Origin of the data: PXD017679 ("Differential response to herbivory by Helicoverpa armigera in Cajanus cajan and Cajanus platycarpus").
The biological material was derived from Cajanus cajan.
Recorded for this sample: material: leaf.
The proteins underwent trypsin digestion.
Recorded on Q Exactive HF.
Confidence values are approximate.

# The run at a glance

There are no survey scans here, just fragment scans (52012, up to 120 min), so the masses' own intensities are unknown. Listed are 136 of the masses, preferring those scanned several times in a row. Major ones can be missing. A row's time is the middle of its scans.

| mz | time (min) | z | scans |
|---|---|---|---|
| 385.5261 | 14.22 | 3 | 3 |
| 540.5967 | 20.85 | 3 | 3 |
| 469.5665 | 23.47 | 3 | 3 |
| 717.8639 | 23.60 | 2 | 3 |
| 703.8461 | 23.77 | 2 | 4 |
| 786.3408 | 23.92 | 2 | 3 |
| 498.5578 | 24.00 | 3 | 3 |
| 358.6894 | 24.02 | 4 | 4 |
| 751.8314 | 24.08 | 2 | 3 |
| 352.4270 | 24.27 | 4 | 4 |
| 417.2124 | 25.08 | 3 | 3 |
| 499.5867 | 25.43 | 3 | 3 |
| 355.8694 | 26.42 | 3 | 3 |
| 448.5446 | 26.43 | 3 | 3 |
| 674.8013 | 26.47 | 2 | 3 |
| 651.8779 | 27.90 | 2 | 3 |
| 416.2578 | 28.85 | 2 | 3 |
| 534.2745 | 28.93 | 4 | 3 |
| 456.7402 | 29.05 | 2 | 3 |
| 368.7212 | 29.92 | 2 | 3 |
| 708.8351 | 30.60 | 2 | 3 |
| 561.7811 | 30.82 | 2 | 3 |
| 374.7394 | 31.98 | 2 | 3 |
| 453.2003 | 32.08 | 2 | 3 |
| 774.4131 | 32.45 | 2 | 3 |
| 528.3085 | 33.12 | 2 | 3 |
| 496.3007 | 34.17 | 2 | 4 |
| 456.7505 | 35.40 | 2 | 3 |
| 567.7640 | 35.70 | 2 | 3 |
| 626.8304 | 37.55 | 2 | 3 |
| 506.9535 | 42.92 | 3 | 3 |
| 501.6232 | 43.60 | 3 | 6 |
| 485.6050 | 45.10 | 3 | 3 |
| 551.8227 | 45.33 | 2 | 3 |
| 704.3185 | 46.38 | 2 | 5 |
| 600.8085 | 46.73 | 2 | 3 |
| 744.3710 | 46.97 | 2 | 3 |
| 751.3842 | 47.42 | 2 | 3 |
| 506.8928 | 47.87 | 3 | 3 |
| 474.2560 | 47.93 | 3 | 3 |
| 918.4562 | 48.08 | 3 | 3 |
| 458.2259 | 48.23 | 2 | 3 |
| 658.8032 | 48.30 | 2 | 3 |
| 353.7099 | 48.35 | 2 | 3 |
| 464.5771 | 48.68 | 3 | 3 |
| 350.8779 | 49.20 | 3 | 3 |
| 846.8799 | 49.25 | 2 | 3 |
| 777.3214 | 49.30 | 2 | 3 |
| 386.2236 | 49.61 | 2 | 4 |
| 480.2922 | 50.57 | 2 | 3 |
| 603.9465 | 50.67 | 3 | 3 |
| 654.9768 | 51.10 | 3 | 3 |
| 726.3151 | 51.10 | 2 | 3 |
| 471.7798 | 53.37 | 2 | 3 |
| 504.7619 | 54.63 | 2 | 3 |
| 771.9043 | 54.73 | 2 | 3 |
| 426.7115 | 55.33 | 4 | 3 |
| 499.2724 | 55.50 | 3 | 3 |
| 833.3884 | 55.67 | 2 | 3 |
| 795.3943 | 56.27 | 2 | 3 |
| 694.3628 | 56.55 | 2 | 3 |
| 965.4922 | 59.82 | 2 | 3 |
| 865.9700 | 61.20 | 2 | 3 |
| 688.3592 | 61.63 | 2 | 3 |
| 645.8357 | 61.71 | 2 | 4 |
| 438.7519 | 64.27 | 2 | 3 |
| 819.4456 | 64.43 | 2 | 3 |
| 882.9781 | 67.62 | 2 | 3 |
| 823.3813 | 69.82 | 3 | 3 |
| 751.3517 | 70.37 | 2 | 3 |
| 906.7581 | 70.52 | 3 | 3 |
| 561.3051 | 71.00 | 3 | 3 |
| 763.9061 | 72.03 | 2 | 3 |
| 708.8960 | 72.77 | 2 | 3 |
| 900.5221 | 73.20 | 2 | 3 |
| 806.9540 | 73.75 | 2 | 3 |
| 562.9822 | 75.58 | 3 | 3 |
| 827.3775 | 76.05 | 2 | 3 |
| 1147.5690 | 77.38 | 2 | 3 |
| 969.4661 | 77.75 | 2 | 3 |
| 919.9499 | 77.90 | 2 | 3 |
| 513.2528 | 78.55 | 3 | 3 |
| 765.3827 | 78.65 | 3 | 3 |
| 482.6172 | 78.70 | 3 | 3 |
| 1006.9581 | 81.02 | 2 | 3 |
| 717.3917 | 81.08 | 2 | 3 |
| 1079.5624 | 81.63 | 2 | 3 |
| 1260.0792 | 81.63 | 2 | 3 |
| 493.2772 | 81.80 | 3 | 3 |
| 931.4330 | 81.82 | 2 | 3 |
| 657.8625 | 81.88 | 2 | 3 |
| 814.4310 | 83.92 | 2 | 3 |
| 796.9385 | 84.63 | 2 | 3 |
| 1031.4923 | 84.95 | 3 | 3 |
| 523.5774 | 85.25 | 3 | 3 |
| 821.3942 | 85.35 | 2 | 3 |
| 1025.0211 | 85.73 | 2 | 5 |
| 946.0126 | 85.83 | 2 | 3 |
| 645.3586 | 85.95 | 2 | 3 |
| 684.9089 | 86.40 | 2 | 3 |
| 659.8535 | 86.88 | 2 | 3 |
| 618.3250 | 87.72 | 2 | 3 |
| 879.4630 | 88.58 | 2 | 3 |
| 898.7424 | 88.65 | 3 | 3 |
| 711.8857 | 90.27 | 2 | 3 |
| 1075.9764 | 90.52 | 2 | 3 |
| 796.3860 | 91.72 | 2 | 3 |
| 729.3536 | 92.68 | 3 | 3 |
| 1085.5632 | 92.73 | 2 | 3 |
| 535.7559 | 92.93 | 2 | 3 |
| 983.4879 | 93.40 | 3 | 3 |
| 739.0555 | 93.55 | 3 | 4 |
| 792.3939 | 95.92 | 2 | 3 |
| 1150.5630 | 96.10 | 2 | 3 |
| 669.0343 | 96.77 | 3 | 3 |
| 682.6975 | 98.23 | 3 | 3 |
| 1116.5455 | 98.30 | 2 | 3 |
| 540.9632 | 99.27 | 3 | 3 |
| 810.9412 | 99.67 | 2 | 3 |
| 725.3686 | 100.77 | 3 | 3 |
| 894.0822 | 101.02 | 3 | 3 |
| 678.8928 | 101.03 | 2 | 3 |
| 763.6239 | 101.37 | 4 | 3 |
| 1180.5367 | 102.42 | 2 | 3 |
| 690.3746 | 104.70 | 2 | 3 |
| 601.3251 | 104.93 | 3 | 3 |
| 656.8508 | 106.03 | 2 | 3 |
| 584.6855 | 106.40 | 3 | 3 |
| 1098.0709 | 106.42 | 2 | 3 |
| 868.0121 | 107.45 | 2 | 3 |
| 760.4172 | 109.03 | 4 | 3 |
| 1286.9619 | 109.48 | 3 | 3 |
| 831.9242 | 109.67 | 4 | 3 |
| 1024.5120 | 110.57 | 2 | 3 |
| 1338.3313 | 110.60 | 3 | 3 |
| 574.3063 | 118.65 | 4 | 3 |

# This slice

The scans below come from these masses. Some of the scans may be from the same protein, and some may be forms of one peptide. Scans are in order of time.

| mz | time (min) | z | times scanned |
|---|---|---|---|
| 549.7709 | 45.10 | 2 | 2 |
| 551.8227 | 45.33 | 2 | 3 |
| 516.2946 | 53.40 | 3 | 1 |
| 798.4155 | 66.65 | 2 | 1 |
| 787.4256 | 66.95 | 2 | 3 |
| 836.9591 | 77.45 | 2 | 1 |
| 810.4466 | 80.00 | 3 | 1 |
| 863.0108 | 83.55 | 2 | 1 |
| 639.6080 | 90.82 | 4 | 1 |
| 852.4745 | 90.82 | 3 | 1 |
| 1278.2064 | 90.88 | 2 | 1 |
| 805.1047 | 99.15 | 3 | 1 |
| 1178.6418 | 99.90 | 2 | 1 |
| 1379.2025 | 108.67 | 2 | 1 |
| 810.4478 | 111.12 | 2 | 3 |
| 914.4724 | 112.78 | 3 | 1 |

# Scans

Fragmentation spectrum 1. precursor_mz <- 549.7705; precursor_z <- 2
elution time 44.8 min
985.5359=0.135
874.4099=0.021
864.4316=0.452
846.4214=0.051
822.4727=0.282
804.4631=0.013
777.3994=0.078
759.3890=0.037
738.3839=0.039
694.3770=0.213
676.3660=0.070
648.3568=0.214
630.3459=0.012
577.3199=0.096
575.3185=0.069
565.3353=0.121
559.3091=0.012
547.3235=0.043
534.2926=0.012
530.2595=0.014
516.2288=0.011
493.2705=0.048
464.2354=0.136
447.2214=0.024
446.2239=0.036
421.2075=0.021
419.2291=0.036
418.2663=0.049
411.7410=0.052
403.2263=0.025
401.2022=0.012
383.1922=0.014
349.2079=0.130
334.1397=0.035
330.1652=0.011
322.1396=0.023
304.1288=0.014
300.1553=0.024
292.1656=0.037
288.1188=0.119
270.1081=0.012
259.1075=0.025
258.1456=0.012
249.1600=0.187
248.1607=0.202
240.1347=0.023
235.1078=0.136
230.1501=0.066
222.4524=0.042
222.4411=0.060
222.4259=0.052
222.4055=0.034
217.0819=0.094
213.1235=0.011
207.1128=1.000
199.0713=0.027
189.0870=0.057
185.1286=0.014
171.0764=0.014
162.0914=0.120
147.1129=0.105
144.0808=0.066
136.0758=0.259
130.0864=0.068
Annotated peaks: y1 +K = 147.1129, y2 +T = 248.1607, y3 +T = 349.2079, y4 +D = 464.2354, y5 +L = 577.3199, y6 +A = 648.3568, y7 +E = 777.3994, y8 +S = 864.4316, b2 +SF = 235.1078, b3 +S = 322.1396, y1-17 = 130.0864, y2-18 = 230.1501, y4-18 = 446.2239, y5-18 = 559.3091, y6-18 = 630.3459, y7-18 = 759.3890, y8-18 = 846.4214, b3-18 = 304.1288, a2 = 207.1128, AL internal = 185.1286, SE-28 internal = 189.0870, SE-18 internal = 199.0713, SE internal = 217.0819, SEA-18 internal = 270.1081, SEA internal = 288.1188, ALD internal = 300.1553, LDT internal = 330.1652, SEAL internal = 401.2022
Candidate: SFSEALDTTK, firm
Another precursor seems to contribute: IYKEFGITK, charge 2, m/z 549.81; its peaks: y4 = 418.2663, b4 = 534.2926, y5 = 565.3353, y6 = 694.3770, b6 = 738.3839, y7 = 822.4727, y8 = 985.5359

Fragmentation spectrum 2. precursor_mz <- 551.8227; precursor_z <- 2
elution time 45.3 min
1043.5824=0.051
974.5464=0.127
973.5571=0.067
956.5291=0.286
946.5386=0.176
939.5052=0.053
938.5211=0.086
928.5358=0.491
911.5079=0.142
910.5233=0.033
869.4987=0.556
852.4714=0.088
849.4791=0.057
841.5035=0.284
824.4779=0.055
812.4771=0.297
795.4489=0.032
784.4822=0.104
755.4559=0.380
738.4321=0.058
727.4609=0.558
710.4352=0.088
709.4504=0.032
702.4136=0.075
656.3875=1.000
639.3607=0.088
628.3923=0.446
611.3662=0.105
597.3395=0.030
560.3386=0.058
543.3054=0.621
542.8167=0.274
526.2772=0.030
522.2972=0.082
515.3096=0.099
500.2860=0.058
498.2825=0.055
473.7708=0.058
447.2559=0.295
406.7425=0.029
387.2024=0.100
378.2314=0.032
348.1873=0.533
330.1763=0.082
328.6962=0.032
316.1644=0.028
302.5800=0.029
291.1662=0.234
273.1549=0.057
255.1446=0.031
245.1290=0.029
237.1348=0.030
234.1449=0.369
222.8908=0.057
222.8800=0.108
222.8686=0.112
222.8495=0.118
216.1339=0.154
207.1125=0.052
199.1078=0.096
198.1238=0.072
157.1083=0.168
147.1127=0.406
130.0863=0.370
Annotated peaks: y1 +K = 147.1127, y2 +S = 234.1449, y3 +G = 291.1662, y4 +G = 348.1873, y5 +V = 447.2559, y6 +I = 560.3386, y8 +AA = 702.4136, y9 +F = 849.4791, y10 +P = 946.5386, y10^2 = 473.7708, b5 = 543.3054, b6 +I = 656.3875, b6^2 = 328.6962, b7 +V = 755.4559, b7^2 = 378.2314, b8 +G = 812.4771, b8^2 = 406.7425, b9 +G = 869.4987, b10 +S = 956.5291, y1-17 = 130.0863, y2-18 = 216.1339, y3-18 = 273.1549, y4-18 = 330.1763, b2-17 = 237.1348, b5-17 = 526.2772, b6-17 = 639.3607, b7-17 = 738.4321, b8-17 = 795.4489, b9-17 = 852.4714, b10-18 = 938.5211, b10-17 = 939.5052, a5 = 515.3096, a6 = 628.3923, a7 = 727.4609, a8 = 784.4822, a9 = 841.5035, a10 = 928.5358, parent-18^2 = 542.8167, PF internal = 245.1290, PFA internal = 316.1644, PFAA internal = 387.2024, PFAAI internal = 500.2860
Candidate: RPFAAIVGGSK, firm

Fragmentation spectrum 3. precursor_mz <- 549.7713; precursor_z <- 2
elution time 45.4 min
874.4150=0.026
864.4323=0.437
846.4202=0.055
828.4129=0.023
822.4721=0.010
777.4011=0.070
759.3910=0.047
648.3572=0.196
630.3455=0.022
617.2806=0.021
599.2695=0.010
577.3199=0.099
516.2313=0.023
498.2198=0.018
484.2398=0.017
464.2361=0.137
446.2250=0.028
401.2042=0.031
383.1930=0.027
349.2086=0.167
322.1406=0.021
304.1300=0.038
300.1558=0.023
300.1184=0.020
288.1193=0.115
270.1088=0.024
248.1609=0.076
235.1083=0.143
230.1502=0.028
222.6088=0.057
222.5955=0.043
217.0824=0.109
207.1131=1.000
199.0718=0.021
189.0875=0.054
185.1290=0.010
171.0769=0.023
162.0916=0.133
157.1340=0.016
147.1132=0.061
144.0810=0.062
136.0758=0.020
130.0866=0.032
Same precursor as scan 1. Recurring here: that scan's y1, y2, y3, y4, y5, y6, y7 and y8.
Annotated peaks: y1 +K = 147.1132, y2 +T = 248.1609, y3 +T = 349.2086, y4 +D = 464.2361, y5 +L = 577.3199, y6 +A = 648.3572, y7 +E = 777.4011, y8 +S = 864.4323, b2 +SF = 235.1083, b3 +S = 322.1406, y1-17 = 130.0866, y2-18 = 230.1502, y4-18 = 446.2250, y6-18 = 630.3455, y7-18 = 759.3910, y8-18 = 846.4202, b3-18 = 304.1300, a2 = 207.1131, AL-28 internal = 157.1340, AL internal = 185.1290, SE-28 internal = 189.0875, SE-18 internal = 199.0718, SE internal = 217.0824, SEA-18 internal = 270.1088, SEA internal = 288.1193, ALD internal = 300.1558, SEAL internal = 401.2042
Candidate: SFSEALDTTK, firm

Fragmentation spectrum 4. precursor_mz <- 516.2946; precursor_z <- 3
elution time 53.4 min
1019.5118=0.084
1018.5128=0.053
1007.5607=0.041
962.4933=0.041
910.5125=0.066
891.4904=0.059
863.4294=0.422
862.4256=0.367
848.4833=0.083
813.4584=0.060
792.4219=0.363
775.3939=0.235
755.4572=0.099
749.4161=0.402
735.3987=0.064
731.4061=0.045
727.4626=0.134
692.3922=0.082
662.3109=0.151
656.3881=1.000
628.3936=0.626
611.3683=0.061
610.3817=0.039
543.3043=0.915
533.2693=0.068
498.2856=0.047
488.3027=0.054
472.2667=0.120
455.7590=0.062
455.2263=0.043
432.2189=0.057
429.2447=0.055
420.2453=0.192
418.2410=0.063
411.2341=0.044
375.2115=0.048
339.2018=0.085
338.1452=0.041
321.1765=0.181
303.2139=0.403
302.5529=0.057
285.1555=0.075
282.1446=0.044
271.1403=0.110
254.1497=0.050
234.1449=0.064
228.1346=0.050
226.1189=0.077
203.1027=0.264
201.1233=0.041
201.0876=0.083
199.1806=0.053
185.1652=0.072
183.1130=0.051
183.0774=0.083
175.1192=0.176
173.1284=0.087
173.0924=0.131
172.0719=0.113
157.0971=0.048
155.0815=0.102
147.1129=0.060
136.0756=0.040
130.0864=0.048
Relative to scan 2, this peptide measures about 444.23 Da heavier. Shared peaks include scan 2's b5, b6, b7, y1 and y2. Shifted by that mass: scan 2's y3 to 735.3987 (y7 here), y4 to 792.4219 (y8 here), y5 to 891.4904 (y9 here).
Annotated peaks: y1 +K = 147.1129, y2 +S = 234.1449, y3 +S = 321.1765, y4 +V = 420.2453, y7 +GSK(carb) = 735.3987, y8 +G = 792.4219, y9 +V = 891.4904, b4 = 472.2667, b5 +A = 543.3043, b6 +I = 656.3881, b7 +V = 755.4572, y1-17 = 130.0864, y8-17 = 775.3939, a6 = 628.3936, a7 = 727.4626
Candidate: RPFAAIVGGSK(carb)VSSK, good

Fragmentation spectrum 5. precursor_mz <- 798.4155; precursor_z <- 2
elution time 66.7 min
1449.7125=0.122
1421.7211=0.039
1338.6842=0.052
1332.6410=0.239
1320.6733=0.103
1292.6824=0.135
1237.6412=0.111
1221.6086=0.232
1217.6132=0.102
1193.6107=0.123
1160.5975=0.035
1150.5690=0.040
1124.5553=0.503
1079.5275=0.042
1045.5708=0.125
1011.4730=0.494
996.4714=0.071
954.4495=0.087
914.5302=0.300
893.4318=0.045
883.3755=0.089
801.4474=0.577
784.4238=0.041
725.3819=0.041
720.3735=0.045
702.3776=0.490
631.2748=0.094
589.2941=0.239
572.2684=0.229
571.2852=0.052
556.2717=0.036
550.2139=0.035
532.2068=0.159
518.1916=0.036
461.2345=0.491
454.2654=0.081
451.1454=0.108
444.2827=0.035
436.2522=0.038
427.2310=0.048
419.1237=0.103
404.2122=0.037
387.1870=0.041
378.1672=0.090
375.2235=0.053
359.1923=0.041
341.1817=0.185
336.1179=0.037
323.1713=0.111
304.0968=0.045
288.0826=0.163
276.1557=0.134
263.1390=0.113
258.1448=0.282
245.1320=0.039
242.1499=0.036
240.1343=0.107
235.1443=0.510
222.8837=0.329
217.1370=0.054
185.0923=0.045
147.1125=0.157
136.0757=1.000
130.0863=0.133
Annotated peaks: y1 +K = 147.1125, y2 +E = 276.1557, y3 +V = 375.2235, y10 = 954.4495, y11 +G = 1011.4730, y12 +I = 1124.5553, y13 +I = 1237.6412, y14 +T = 1338.6842, y15^2 +T = 720.3735, b3 +GVT = 258.1448, b4 +T = 359.1923, b10 = 893.4318, b12 +SV = 1079.5275, b13 +A = 1150.5690, b14 +A = 1221.6086, b15 +V = 1320.6733, b16 +E = 1449.7125, y1-17 = 130.0863, y15-18 = 1421.7211, b3-18 = 240.1343, b4-18 = 341.1817, b5-18 = 454.2654, a14 = 1193.6107, a15 = 1292.6824, VAA internal = 242.1499
Candidate: GVTTIIGGGDSVAAVEK plus a sodium ion in place of a proton (+21.982 Da), site not determined, good

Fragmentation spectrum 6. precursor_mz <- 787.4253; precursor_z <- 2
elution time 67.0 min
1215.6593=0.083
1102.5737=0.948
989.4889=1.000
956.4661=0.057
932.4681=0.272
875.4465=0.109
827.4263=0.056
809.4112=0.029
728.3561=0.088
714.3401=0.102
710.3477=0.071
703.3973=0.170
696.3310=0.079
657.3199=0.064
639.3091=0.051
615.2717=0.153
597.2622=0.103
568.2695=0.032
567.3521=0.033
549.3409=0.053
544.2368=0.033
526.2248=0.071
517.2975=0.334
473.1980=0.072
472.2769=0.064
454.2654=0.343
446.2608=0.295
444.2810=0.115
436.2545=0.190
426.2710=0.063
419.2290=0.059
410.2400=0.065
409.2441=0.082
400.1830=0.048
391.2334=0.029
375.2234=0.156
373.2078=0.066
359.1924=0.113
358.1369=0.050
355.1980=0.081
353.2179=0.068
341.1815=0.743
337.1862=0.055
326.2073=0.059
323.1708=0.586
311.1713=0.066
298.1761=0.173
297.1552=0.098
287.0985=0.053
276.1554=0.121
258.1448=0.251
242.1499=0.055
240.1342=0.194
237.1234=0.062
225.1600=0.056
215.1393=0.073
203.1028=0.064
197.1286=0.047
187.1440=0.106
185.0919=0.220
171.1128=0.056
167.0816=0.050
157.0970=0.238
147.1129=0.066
Compared with scan 5, this peptide measures about 21.98 Da lighter. Shared peaks include scan 5's b3, b4, y1, y2 and y3. Moved by the same mass: that scan's y10 to 932.4681, y11 to 989.4889, y12 to 1102.5737, y13 to 1215.6593.
Annotated peaks: y1 +K = 147.1129, y2 +E = 276.1554, y3 +V = 375.2234, y4 +A = 446.2608, y5 +A = 517.2975, y7 +SV = 703.3973, y9 +GD = 875.4465, y10 +G = 932.4681, y11 +G = 989.4889, y12 +I = 1102.5737, y13 +I = 1215.6593, b2 +GV = 157.0970, b3 +T = 258.1448, b4 +T = 359.1924, b5 +I = 472.2769, b3-18 = 240.1342, b4-18 = 341.1815, b5-18 = 454.2654, b6-18 = 567.3521, a5 = 444.2810, IG internal = 171.1128, TT-18 internal = 185.0919, TI-28 internal = 187.1440, TI-18 internal = 197.1286, TT internal = 203.1028, TI internal = 215.1393, VAA internal = 242.1499, GGGD internal = 287.0985
Candidate: GVTTIIGGGDSVAAVEK, firm

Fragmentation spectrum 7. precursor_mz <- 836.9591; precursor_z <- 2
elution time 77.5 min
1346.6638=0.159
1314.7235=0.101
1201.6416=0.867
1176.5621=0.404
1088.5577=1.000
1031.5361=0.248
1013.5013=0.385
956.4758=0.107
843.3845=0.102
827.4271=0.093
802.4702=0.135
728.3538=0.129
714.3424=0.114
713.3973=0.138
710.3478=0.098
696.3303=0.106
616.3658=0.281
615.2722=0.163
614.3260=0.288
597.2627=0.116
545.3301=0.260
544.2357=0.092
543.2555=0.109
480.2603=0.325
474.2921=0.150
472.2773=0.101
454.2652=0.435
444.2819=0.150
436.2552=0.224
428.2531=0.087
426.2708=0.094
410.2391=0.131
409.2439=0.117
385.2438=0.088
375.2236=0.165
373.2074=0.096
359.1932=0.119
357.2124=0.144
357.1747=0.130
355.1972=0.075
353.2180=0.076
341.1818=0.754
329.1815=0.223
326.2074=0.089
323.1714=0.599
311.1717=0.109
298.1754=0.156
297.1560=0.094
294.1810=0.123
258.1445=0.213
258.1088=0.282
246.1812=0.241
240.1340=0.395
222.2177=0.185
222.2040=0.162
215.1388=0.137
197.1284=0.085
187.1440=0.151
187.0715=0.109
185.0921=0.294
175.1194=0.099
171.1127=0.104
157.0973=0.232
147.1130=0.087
Relative to scan 6, this peptide measures about 99.07 Da heavier. Shared peaks include that scan's b2, b3, b4 and b5. Moved by the same mass: that scan's y1 to 246.1812 (y2 here), y2 to 375.2236 (y3 here), y3 to 474.2921 (y4 here), y4 to 545.3301 (y5 here), y5 to 616.3658 (y6 here).
Annotated peaks: y2 +KV = 246.1812, y3 +E = 375.2236, y4 +V = 474.2921, y5 +A = 545.3301, y6 +A = 616.3658, y8 +SV = 802.4702, y11 +GGD = 1031.5361, y12 +G = 1088.5577, y13 +I = 1201.6416, y14 +I = 1314.7235, b2 +GV = 157.0973, b3 +T = 258.1445, b4 +T = 359.1932, b5 +I = 472.2773, y3-18 = 357.2124, b3-18 = 240.1340, b4-18 = 341.1818, b5-18 = 454.2652, a5 = 444.2819, IG internal = 171.1127, TI-28 internal = 187.1440, TI-18 internal = 197.1284, TI internal = 215.1388, SVAA internal = 329.1815, TIIG internal = 385.2438, AVEK internal = 428.2531
Candidate: GVTTIIGGGDSVAAVEKV, firm

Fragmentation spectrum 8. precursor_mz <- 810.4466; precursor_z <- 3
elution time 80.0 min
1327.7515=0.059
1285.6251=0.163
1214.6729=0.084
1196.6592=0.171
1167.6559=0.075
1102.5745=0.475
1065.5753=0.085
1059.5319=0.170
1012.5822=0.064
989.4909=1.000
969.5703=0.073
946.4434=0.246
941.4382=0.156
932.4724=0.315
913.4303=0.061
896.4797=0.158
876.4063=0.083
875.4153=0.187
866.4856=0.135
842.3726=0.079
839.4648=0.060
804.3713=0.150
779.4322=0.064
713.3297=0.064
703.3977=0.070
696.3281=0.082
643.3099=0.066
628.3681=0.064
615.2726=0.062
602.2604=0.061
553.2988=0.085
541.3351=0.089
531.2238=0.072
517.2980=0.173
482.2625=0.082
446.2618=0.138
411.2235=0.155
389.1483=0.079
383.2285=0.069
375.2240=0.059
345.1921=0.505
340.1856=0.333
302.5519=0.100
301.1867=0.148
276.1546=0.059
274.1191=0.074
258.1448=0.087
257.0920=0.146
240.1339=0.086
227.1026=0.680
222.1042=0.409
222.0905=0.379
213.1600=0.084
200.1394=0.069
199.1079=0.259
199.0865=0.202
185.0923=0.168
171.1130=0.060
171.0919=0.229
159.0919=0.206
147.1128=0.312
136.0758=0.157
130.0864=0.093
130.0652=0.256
Against scan 6, this peptide measures about 855.48 Da heavier. The peaks in common include that scan's y2, y3, y4, y5, y7, y10, y11 and y12. Moved by the same mass: that scan's b2 to 1012.5822 (b10 here), b4 to 1214.6729 (b12 here), b5 to 1327.7515 (b13 here).
Annotated peaks: y1 +K = 147.1128, y2 +E = 276.1546, y3 +V = 375.2240, y4 +A = 446.2618, y5 +A = 517.2980, y7 +SV = 703.3977, y10 +GGD = 932.4724, y11 +G = 989.4909, y12 +I = 1102.5745, b5 = 541.3351, b6 +S = 628.3681, b10 = 1012.5822, b12 +TT = 1214.6729, b13 +I = 1327.7515, y1-17 = 130.0864, y2-18 = 258.1448, b4-17 = 411.2235, b8-17 = 839.4648, b9-17 = 896.4797, b12-18 = 1196.6592
Candidate: KLADLSGK(carb)GVTTIIGGGDSVAAVEK, good

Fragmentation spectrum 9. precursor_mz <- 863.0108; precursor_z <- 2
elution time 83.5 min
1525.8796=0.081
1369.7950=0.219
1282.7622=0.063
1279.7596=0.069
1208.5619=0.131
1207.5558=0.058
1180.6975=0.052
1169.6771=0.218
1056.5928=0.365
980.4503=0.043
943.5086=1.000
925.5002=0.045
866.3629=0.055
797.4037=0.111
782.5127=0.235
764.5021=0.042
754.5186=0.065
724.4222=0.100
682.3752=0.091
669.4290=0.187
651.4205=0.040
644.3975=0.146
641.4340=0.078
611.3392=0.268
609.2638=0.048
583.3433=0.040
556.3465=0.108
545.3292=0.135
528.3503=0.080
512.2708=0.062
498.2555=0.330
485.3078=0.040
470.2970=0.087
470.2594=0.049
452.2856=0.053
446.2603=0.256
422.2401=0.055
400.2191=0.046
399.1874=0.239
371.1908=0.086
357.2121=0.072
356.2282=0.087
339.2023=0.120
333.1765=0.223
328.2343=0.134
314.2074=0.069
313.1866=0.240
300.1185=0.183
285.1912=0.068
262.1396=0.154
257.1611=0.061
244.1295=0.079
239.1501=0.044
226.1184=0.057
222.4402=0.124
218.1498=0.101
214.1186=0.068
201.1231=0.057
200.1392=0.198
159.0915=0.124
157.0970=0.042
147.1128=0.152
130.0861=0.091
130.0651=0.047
Annotated peaks: y1 +K = 147.1128, y2 +D = 262.1396, y3 +A = 333.1765, y4 +I = 446.2603, y5 +V = 545.3292, y6 +V = 644.3975, y9 +PSD = 943.5086, y10 +L = 1056.5928, y11 +L = 1169.6771, y12 +L = 1282.7622, y13 +S = 1369.7950, y15 +GV = 1525.8796, b2 +AK = 200.1392, b3 +G = 257.1611, b4 +V = 356.2282, b6 +SL = 556.3465, b7 +L = 669.4290, b8 +L = 782.5127, b12 = 1180.6975, b13 +V = 1279.7596, y1-17 = 130.0861, y2-18 = 244.1295, y9-18 = 925.5002, b3-18 = 239.1501, b4-17 = 339.2023, b7-18 = 651.4205, b8-18 = 764.5021, a4 = 328.2343, a6 = 528.3503, a7 = 641.4340, a8 = 754.5186, GV internal = 157.0970, SL internal = 201.1231, KGV internal = 285.1912, PSD internal = 300.1185, SLL internal = 314.2074, GVSL internal = 357.2121, PSDV internal = 399.1874, PSDVV internal = 498.2555, PSDVVI internal = 611.3392
Candidate: AKGVSLLLPSDVVIADK, firm

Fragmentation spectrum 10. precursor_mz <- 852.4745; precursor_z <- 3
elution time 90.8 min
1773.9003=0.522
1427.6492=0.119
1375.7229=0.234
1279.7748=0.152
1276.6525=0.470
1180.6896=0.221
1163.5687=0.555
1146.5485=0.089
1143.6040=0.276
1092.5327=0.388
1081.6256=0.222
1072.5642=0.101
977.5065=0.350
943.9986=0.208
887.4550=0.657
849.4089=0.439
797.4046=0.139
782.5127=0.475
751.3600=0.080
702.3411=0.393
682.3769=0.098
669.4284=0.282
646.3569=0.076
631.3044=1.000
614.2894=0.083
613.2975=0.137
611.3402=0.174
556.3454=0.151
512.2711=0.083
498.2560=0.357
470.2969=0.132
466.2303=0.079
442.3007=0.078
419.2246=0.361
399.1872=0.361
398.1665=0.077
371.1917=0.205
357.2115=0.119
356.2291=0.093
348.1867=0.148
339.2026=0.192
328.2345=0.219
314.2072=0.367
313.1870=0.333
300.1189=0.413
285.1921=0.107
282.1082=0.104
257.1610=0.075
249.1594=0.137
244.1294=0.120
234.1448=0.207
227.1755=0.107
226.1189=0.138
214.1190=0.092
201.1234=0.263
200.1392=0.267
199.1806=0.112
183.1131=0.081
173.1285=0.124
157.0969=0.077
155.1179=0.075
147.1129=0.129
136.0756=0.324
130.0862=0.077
Relative to scan 9, the neutral mass is about 830.39 Da heavier. Recurring here: that scan's b2, b3, b4, b6, b7, b8, b12 and y1. Shifted by that mass: scan 9's y2 to 1092.5327 (y10 here), y3 to 1163.5687 (y11 here), y4 to 1276.6525 (y12 here), y5 to 1375.7229 (y13 here), y9 to 1773.9003 (y17 here).
Annotated peaks: y1 +K = 147.1129, y2 +S = 234.1448, y3 +N = 348.1867, y4 +A = 419.2246, y6 +PD = 631.3044, y7 +A = 702.3411, y8 +F = 849.4089, y9 +K = 977.5065, y10 +D = 1092.5327, y11 +A = 1163.5687, y12 +I = 1276.6525, y13 +V = 1375.7229, y17 = 1773.9003, y17^2 = 887.4550, y18^2 +L = 943.9986, b2 +AK = 200.1392, b3 +G = 257.1610, b4 +V = 356.2291, b6 +SL = 556.3454, b7 +L = 669.4284, b8 +L = 782.5127, b11 +PSD = 1081.6256, b12 +V = 1180.6896, y1-17 = 130.0862, y6-18 = 613.2975, y11-17 = 1146.5485, b2-17 = 183.1131, b4-17 = 339.2026, a4 = 328.2345, GV internal = 157.0969, SL-28 internal = 173.1285, LL-28 internal = 199.1806, SL internal = 201.1234, LL internal = 227.1755, DK internal = 244.1294, PSD-18 internal = 282.1082, KGV internal = 285.1921, PSD internal = 300.1189, SLL internal = 314.2072, GVSL internal = 357.2115, PDAN internal = 398.1665, PSDV internal = 399.1872, PSDVV internal = 498.2560, PSDVVI internal = 611.3402
Candidate: AKGVSLLLPSDVVIADKFAPDANSK, firm

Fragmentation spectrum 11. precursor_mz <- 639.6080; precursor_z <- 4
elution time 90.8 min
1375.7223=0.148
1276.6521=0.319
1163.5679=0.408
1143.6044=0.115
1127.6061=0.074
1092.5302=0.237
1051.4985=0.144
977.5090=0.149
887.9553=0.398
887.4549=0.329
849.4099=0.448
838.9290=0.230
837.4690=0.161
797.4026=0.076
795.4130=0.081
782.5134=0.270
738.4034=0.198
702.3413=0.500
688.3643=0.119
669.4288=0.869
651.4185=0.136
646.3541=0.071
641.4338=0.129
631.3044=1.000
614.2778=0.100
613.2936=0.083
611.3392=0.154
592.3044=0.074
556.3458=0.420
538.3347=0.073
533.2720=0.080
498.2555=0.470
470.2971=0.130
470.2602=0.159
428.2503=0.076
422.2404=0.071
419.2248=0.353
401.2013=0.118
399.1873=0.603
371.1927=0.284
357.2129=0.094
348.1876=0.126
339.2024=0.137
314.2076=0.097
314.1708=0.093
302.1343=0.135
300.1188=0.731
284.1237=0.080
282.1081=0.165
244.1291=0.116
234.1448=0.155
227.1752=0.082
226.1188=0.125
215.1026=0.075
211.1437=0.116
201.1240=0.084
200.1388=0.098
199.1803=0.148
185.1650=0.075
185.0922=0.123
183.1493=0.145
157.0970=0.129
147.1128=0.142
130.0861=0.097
Same neutral mass as scan 10, at another charge and at about the same time. Recurring here: scan 10's y7, y8, y9, y10, y11, y12, y13 and y17^2.
Annotated peaks: y1 +K = 147.1128, y2 +S = 234.1448, y3 +N = 348.1876, y4 +A = 419.2248, y6 +PD = 631.3044, y7 +A = 702.3413, y8 +F = 849.4099, y9 +K = 977.5090, y10 +D = 1092.5302, y11 +A = 1163.5679, y12 +I = 1276.6521, y13 +V = 1375.7223, y13^2 = 688.3643, y15^2 +DV = 795.4130, y16^2 +S = 838.9290, y17^2 +P = 887.4549, b2 +AK = 200.1388, b6 = 556.3458, b7 +L = 669.4288, b8 +L = 782.5134, y1-17 = 130.0861, y6-18 = 613.2936, y6-17 = 614.2778, b4-17 = 339.2024, b6-18 = 538.3347, b7-18 = 651.4185, a7 = 641.4338, GV internal = 157.0970, LP-28 internal = 183.1493, PS internal = 185.0922, LL-28 internal = 199.1803, SL internal = 201.1240, LP internal = 211.1437, DV internal = 215.1026, LL internal = 227.1752, DK internal = 244.1291, PSD-18 internal = 282.1081, APD internal = 284.1237, PSD internal = 300.1188, SDV internal = 302.1343, DVV internal = 314.1708, SLL internal = 314.2076, GVSL internal = 357.2129, PSDV internal = 399.1873, SDVV internal = 401.2013, IADK internal = 428.2503, PSDVV internal = 498.2555, PSDVVI internal = 611.3392, y17^2 iso1 = 887.9553
Candidate: AKGVSLLLPSDVVIADKFAPDANSK, firm

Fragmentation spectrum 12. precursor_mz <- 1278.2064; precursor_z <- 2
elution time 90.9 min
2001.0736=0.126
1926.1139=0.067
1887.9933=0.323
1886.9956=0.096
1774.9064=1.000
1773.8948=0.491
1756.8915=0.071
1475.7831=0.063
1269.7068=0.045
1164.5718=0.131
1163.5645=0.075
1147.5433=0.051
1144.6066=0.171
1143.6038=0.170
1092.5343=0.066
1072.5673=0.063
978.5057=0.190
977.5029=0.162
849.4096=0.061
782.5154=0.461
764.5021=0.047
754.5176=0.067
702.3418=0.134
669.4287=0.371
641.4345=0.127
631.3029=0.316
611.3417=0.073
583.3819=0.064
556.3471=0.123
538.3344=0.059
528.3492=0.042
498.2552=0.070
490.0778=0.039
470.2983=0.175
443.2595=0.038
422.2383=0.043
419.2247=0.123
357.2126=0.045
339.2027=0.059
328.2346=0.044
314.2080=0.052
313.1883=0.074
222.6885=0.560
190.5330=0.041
The same neutral mass as scan 10, at another charge and at about the same time. The peaks in common include scan 10's y4, y6, y7, y8, y9, y10, y11 and y17.
Annotated peaks: y4 = 419.2247, y6 +PD = 631.3029, y7 +A = 702.3418, y8 +F = 849.4096, y9 +K = 977.5029, y10 +D = 1092.5343, y11 +A = 1163.5645, y17 = 1773.8948, y18 +L = 1886.9956, b5 = 443.2595, b6 +L = 556.3471, b7 +L = 669.4287, b8 +L = 782.5154, y17-17 = 1756.8915, b4-17 = 339.2027, b6-18 = 538.3344, b8-18 = 764.5021, a6 = 528.3492, a7 = 641.4345, a8 = 754.5176, parent-17^2 = 1269.7068, SLL internal = 314.2080, GVSL internal = 357.2126, PSDVV internal = 498.2552, PSDVVI internal = 611.3417, y9 iso1 = 978.5057, y17 iso1 = 1774.9064
Candidate: AKGVSLLLPSDVVIADKFAPDANSK, good

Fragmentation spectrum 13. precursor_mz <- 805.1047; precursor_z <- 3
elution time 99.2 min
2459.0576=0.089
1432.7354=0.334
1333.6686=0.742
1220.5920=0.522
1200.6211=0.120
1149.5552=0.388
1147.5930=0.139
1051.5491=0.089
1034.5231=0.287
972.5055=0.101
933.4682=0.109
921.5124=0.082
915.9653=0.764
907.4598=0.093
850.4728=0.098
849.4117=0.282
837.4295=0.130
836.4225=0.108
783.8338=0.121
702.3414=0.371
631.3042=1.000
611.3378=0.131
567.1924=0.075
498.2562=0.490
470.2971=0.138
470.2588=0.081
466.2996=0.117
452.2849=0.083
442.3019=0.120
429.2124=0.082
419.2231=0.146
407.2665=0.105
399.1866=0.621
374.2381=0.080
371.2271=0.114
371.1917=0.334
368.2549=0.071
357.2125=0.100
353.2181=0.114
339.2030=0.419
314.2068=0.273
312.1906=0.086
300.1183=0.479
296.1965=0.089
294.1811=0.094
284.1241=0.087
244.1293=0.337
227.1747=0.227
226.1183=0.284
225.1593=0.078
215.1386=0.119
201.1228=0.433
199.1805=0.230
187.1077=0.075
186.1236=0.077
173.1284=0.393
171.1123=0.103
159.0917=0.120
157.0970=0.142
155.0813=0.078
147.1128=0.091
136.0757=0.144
Compared with scan 12, the neutral mass is about 142.11 Da lighter. The peaks in common include that scan's y4, y6, y7 and y8.
Annotated peaks: y1 +K = 147.1128, y4 +ANS = 419.2231, y6 +PD = 631.3042, y7 +A = 702.3414, y8 +F = 849.4117, y9 +K(cam) = 1034.5231, y10 +D = 1149.5552, y11 +A = 1220.5920, y12 +I = 1333.6686, y13 +V = 1432.7354, y17^2 = 915.9653, y18^2 +L = 972.5055, b2 +GV = 157.0970, b3 +S = 244.1293, b4 +L = 357.2125, b5 +L = 470.2971, y17-17^2 = 907.4598, b3-18 = 226.1183, b4-18 = 339.2030, b5-18 = 452.2849, a5 = 442.3019, SL-28 internal = 173.1284, VS internal = 187.1077, LL-28 internal = 199.1805, SL internal = 201.1228, LL internal = 227.1747, APD internal = 284.1241, SLL-18 internal = 296.1965, PSD internal = 300.1183, SLL internal = 314.2068, PSDV internal = 399.1866, PSDVV internal = 498.2562, PSDVVI internal = 611.3378
Candidate: GVSLLLPSDVVIADK(cam)FAPDANSK, good

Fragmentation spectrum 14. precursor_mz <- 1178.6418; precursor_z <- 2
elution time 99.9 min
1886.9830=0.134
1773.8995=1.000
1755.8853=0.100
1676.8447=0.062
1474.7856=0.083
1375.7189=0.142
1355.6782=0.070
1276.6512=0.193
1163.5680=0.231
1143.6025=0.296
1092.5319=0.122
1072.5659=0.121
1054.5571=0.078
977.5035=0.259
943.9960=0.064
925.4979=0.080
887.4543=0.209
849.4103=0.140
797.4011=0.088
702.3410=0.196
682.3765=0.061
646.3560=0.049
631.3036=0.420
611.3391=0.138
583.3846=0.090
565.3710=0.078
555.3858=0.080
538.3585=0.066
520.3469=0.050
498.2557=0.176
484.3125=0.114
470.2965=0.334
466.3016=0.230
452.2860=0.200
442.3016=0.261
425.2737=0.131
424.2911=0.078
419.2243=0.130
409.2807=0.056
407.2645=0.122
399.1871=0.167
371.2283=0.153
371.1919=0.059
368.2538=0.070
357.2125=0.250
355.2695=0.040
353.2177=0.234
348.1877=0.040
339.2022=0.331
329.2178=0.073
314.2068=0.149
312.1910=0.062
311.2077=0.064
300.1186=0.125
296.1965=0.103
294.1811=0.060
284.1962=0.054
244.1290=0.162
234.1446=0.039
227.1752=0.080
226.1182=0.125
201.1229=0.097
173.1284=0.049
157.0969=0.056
Against scan 13, the neutral mass is about 57.02 Da lighter. Shared peaks include scan 13's b2, b3, b4, b5, y4, y6, y7 and y8. Shifted by that mass: that scan's y9 to 977.5035, y10 to 1092.5319, y11 to 1163.5680, y12 to 1276.6512, y13 to 1375.7189.
Annotated peaks: y2 +SK = 234.1446, y3 +N = 348.1877, y4 +A = 419.2243, y6 +PD = 631.3036, y7 +A = 702.3410, y8 +F = 849.4103, y9 +K = 977.5035, y10 +D = 1092.5319, y11 +A = 1163.5680, y12 +I = 1276.6512, y13 +V = 1375.7189, y14 +V = 1474.7856, y16 +SD = 1676.8447, y17 +P = 1773.8995, y17^2 = 887.4543, y18 +L = 1886.9830, y18^2 = 943.9960, b2 +GV = 157.0969, b3 +S = 244.1290, b4 +L = 357.2125, b5 +L = 470.2965, b6 +L = 583.3846, y17-18 = 1755.8853, b3-18 = 226.1182, b4-18 = 339.2022, b5-18 = 452.2860, b6-18 = 565.3710, a4 = 329.2178, a5 = 442.3016, a6 = 555.3858, SL-28 internal = 173.1284, SL internal = 201.1229, LL internal = 227.1752, VIA internal = 284.1962, SLL-18 internal = 296.1965, PSD internal = 300.1186, SLL internal = 314.2068, PSDV internal = 399.1871, PSDVV internal = 498.2557, PSDVVI internal = 611.3391
Candidate: GVSLLLPSDVVIADKFAPDANSK, firm

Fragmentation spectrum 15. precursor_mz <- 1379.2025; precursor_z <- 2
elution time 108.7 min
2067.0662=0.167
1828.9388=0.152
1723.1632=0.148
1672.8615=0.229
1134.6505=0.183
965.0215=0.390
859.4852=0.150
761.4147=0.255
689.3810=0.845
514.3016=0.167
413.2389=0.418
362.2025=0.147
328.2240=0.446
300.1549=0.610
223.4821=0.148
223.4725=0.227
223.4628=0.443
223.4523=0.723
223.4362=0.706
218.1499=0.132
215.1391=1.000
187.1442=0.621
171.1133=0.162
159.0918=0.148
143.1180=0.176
Annotated peaks: y2 +AK = 218.1499, y7 = 689.3810, y9 +AV = 859.4852, y11 +KF = 1134.6505, y15 = 1672.8615, y17 +GV = 1828.9388, b2 +TI = 215.1391, b3 +I = 328.2240, b4 +W = 514.3016, a2 = 187.1442, AV-28 internal = 143.1180, AV internal = 171.1133, imm(W) = 159.0918
Candidate: TIIWNGPM(ox)GVFEFDKFAVGTEAIAK, good

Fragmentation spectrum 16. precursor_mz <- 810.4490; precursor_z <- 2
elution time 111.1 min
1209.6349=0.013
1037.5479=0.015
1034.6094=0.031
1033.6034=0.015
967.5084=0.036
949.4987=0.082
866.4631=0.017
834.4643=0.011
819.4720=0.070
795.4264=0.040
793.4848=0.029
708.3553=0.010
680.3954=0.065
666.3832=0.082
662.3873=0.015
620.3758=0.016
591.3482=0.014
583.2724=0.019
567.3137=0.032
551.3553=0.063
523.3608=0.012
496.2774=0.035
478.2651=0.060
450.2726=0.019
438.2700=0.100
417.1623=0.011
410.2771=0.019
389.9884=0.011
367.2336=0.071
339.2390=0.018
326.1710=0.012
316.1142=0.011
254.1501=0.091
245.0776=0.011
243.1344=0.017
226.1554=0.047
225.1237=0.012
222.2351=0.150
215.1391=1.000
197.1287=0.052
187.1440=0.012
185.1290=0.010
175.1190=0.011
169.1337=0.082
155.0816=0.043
Annotated peaks: y2 +PV = 215.1391, b2 +EL = 243.1344, b5 +PGV = 496.2774, b7 +LA = 680.3954, b8 +L = 793.4848, b10 +DE = 1037.5479, b12 +AT = 1209.6349, y2-18 = 197.1287, b2-18 = 225.1237, b5-18 = 478.2651, b6-18 = 591.3482, b7-18 = 662.3873, PG internal = 155.0816, LA internal = 185.1290, DE internal = 245.0776, PGV internal = 254.1501, DEA internal = 316.1142, LPGV internal = 367.2336, DEAT internal = 417.1623, PGVLA internal = 438.2700, PGVLAL internal = 551.3553
Candidate: ELPGVLALDEATPVPV, good

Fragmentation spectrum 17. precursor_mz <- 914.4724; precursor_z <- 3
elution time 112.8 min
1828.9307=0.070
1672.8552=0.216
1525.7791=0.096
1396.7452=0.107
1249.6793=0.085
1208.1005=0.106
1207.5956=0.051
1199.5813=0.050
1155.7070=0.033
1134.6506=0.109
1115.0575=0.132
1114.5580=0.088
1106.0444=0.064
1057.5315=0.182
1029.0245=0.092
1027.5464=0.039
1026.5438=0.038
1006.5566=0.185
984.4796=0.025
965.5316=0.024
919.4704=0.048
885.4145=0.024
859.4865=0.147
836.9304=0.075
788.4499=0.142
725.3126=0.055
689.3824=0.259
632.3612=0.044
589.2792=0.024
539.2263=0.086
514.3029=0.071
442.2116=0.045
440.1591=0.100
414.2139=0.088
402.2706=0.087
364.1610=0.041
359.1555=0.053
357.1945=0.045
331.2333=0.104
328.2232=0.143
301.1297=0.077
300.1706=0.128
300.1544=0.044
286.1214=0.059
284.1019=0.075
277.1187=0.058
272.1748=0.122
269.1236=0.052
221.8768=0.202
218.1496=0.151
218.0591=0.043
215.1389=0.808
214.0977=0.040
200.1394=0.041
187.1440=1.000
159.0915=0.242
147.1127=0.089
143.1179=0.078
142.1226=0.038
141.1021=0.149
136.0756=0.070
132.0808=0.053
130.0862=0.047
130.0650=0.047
Compared with scan 15, the neutral mass is about 16.00 Da lighter. Recurring here: that scan's b3, b4, y2, y7, y9, y11, y15 and y17.
Annotated peaks: y1 +K = 147.1127, y2 +A = 218.1496, y3 +I = 331.2333, y4 +A = 402.2706, y6 +TE = 632.3612, y7 +G = 689.3824, y8 +V = 788.4499, y9 +A = 859.4865, y10 +F = 1006.5566, y11 +K = 1134.6506, y12 +D = 1249.6793, y13 +F = 1396.7452, y14 +E = 1525.7791, y15 +F = 1672.8552, y15^2 = 836.9304, y17 +GV = 1828.9307, y19^2 +PM = 1029.0245, y20^2 +G = 1057.5315, y21^2 +N = 1114.5580, y22^2 +W = 1207.5956, b2 +TI = 215.1389, b3 +I = 328.2232, b4 +W = 514.3029, b20^2 = 1106.0444, y1-17 = 130.0862, y2-18 = 200.1394, b11-17 = 1199.5813, a2 = 187.1440, NGP internal = 269.1236, IW-28 internal = 272.1748, FE internal = 277.1187, GPM internal = 286.1214, IW internal = 300.1706, WN internal = 301.1297, GTEA internal = 359.1555, IWN internal = 414.2139, imm(W) = 159.0915, y21^2 iso1 = 1115.0575, y22^2 iso1 = 1208.1005
Candidate: TIIWNGPMGVFEFDKFAVGTEAIAK, firm

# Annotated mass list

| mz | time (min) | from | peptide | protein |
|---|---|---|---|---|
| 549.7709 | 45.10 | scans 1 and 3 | SFSEALDTTK | Phosphoglycerate kinase (A0A151QRT5) |
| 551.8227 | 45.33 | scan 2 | RPFAAIVGGSK | Phosphoglycerate kinase (A0A151QRT5) |
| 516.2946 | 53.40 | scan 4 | RPFAAIVGGSK(carb)VSSK | Phosphoglycerate kinase (A0A151QRT5) |
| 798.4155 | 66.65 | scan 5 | GVTTIIGGGDSVAAVEK with a sodium ion in place of a proton (+21.982 Da); the site is not settled | Phosphoglycerate kinase (A0A151QRT5) |
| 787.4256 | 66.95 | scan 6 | GVTTIIGGGDSVAAVEK | Phosphoglycerate kinase (A0A151QRT5) |
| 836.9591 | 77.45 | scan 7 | GVTTIIGGGDSVAAVEKV | Phosphoglycerate kinase (A0A151QRT5) |
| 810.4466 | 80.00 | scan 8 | KLADLSGK(carb)GVTTIIGGGDSVAAVEK | Phosphoglycerate kinase (A0A151QRT5) |
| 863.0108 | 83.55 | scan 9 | AKGVSLLLPSDVVIADK | Phosphoglycerate kinase (A0A151QRT5) |
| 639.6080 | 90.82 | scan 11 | AKGVSLLLPSDVVIADKFAPDANSK | Phosphoglycerate kinase (A0A151QRT5) |
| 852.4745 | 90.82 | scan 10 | AKGVSLLLPSDVVIADKFAPDANSK | Phosphoglycerate kinase (A0A151QRT5) |
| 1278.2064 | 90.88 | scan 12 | AKGVSLLLPSDVVIADKFAPDANSK | Phosphoglycerate kinase (A0A151QRT5) |
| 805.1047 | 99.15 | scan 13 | GVSLLLPSDVVIADK(cam)FAPDANSK | Phosphoglycerate kinase (A0A151QRT5) |
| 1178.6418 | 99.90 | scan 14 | GVSLLLPSDVVIADKFAPDANSK | Phosphoglycerate kinase (A0A151QRT5) |
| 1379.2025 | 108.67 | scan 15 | TIIWNGPM(ox)GVFEFDKFAVGTEAIAK | Phosphoglycerate kinase (A0A151QRT5) |
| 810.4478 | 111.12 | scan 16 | ELPGVLALDEATPVPV | Phosphoglycerate kinase (A0A151QRT5) |
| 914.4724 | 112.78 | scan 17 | TIIWNGPMGVFEFDKFAVGTEAIAK | Phosphoglycerate kinase (A0A151QRT5) |

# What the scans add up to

- Scans 1, 2, 3, 4, 5, 6, 7, 8, 9, 10, 11, 12, 13, 14, 15, 16 and 17: 11 peptides of Phosphoglycerate kinase (KK1_046179, A0A151QRT5). These scans cover residues 270-284, 338-362, 385-445 and 469-484 of its 484 residues.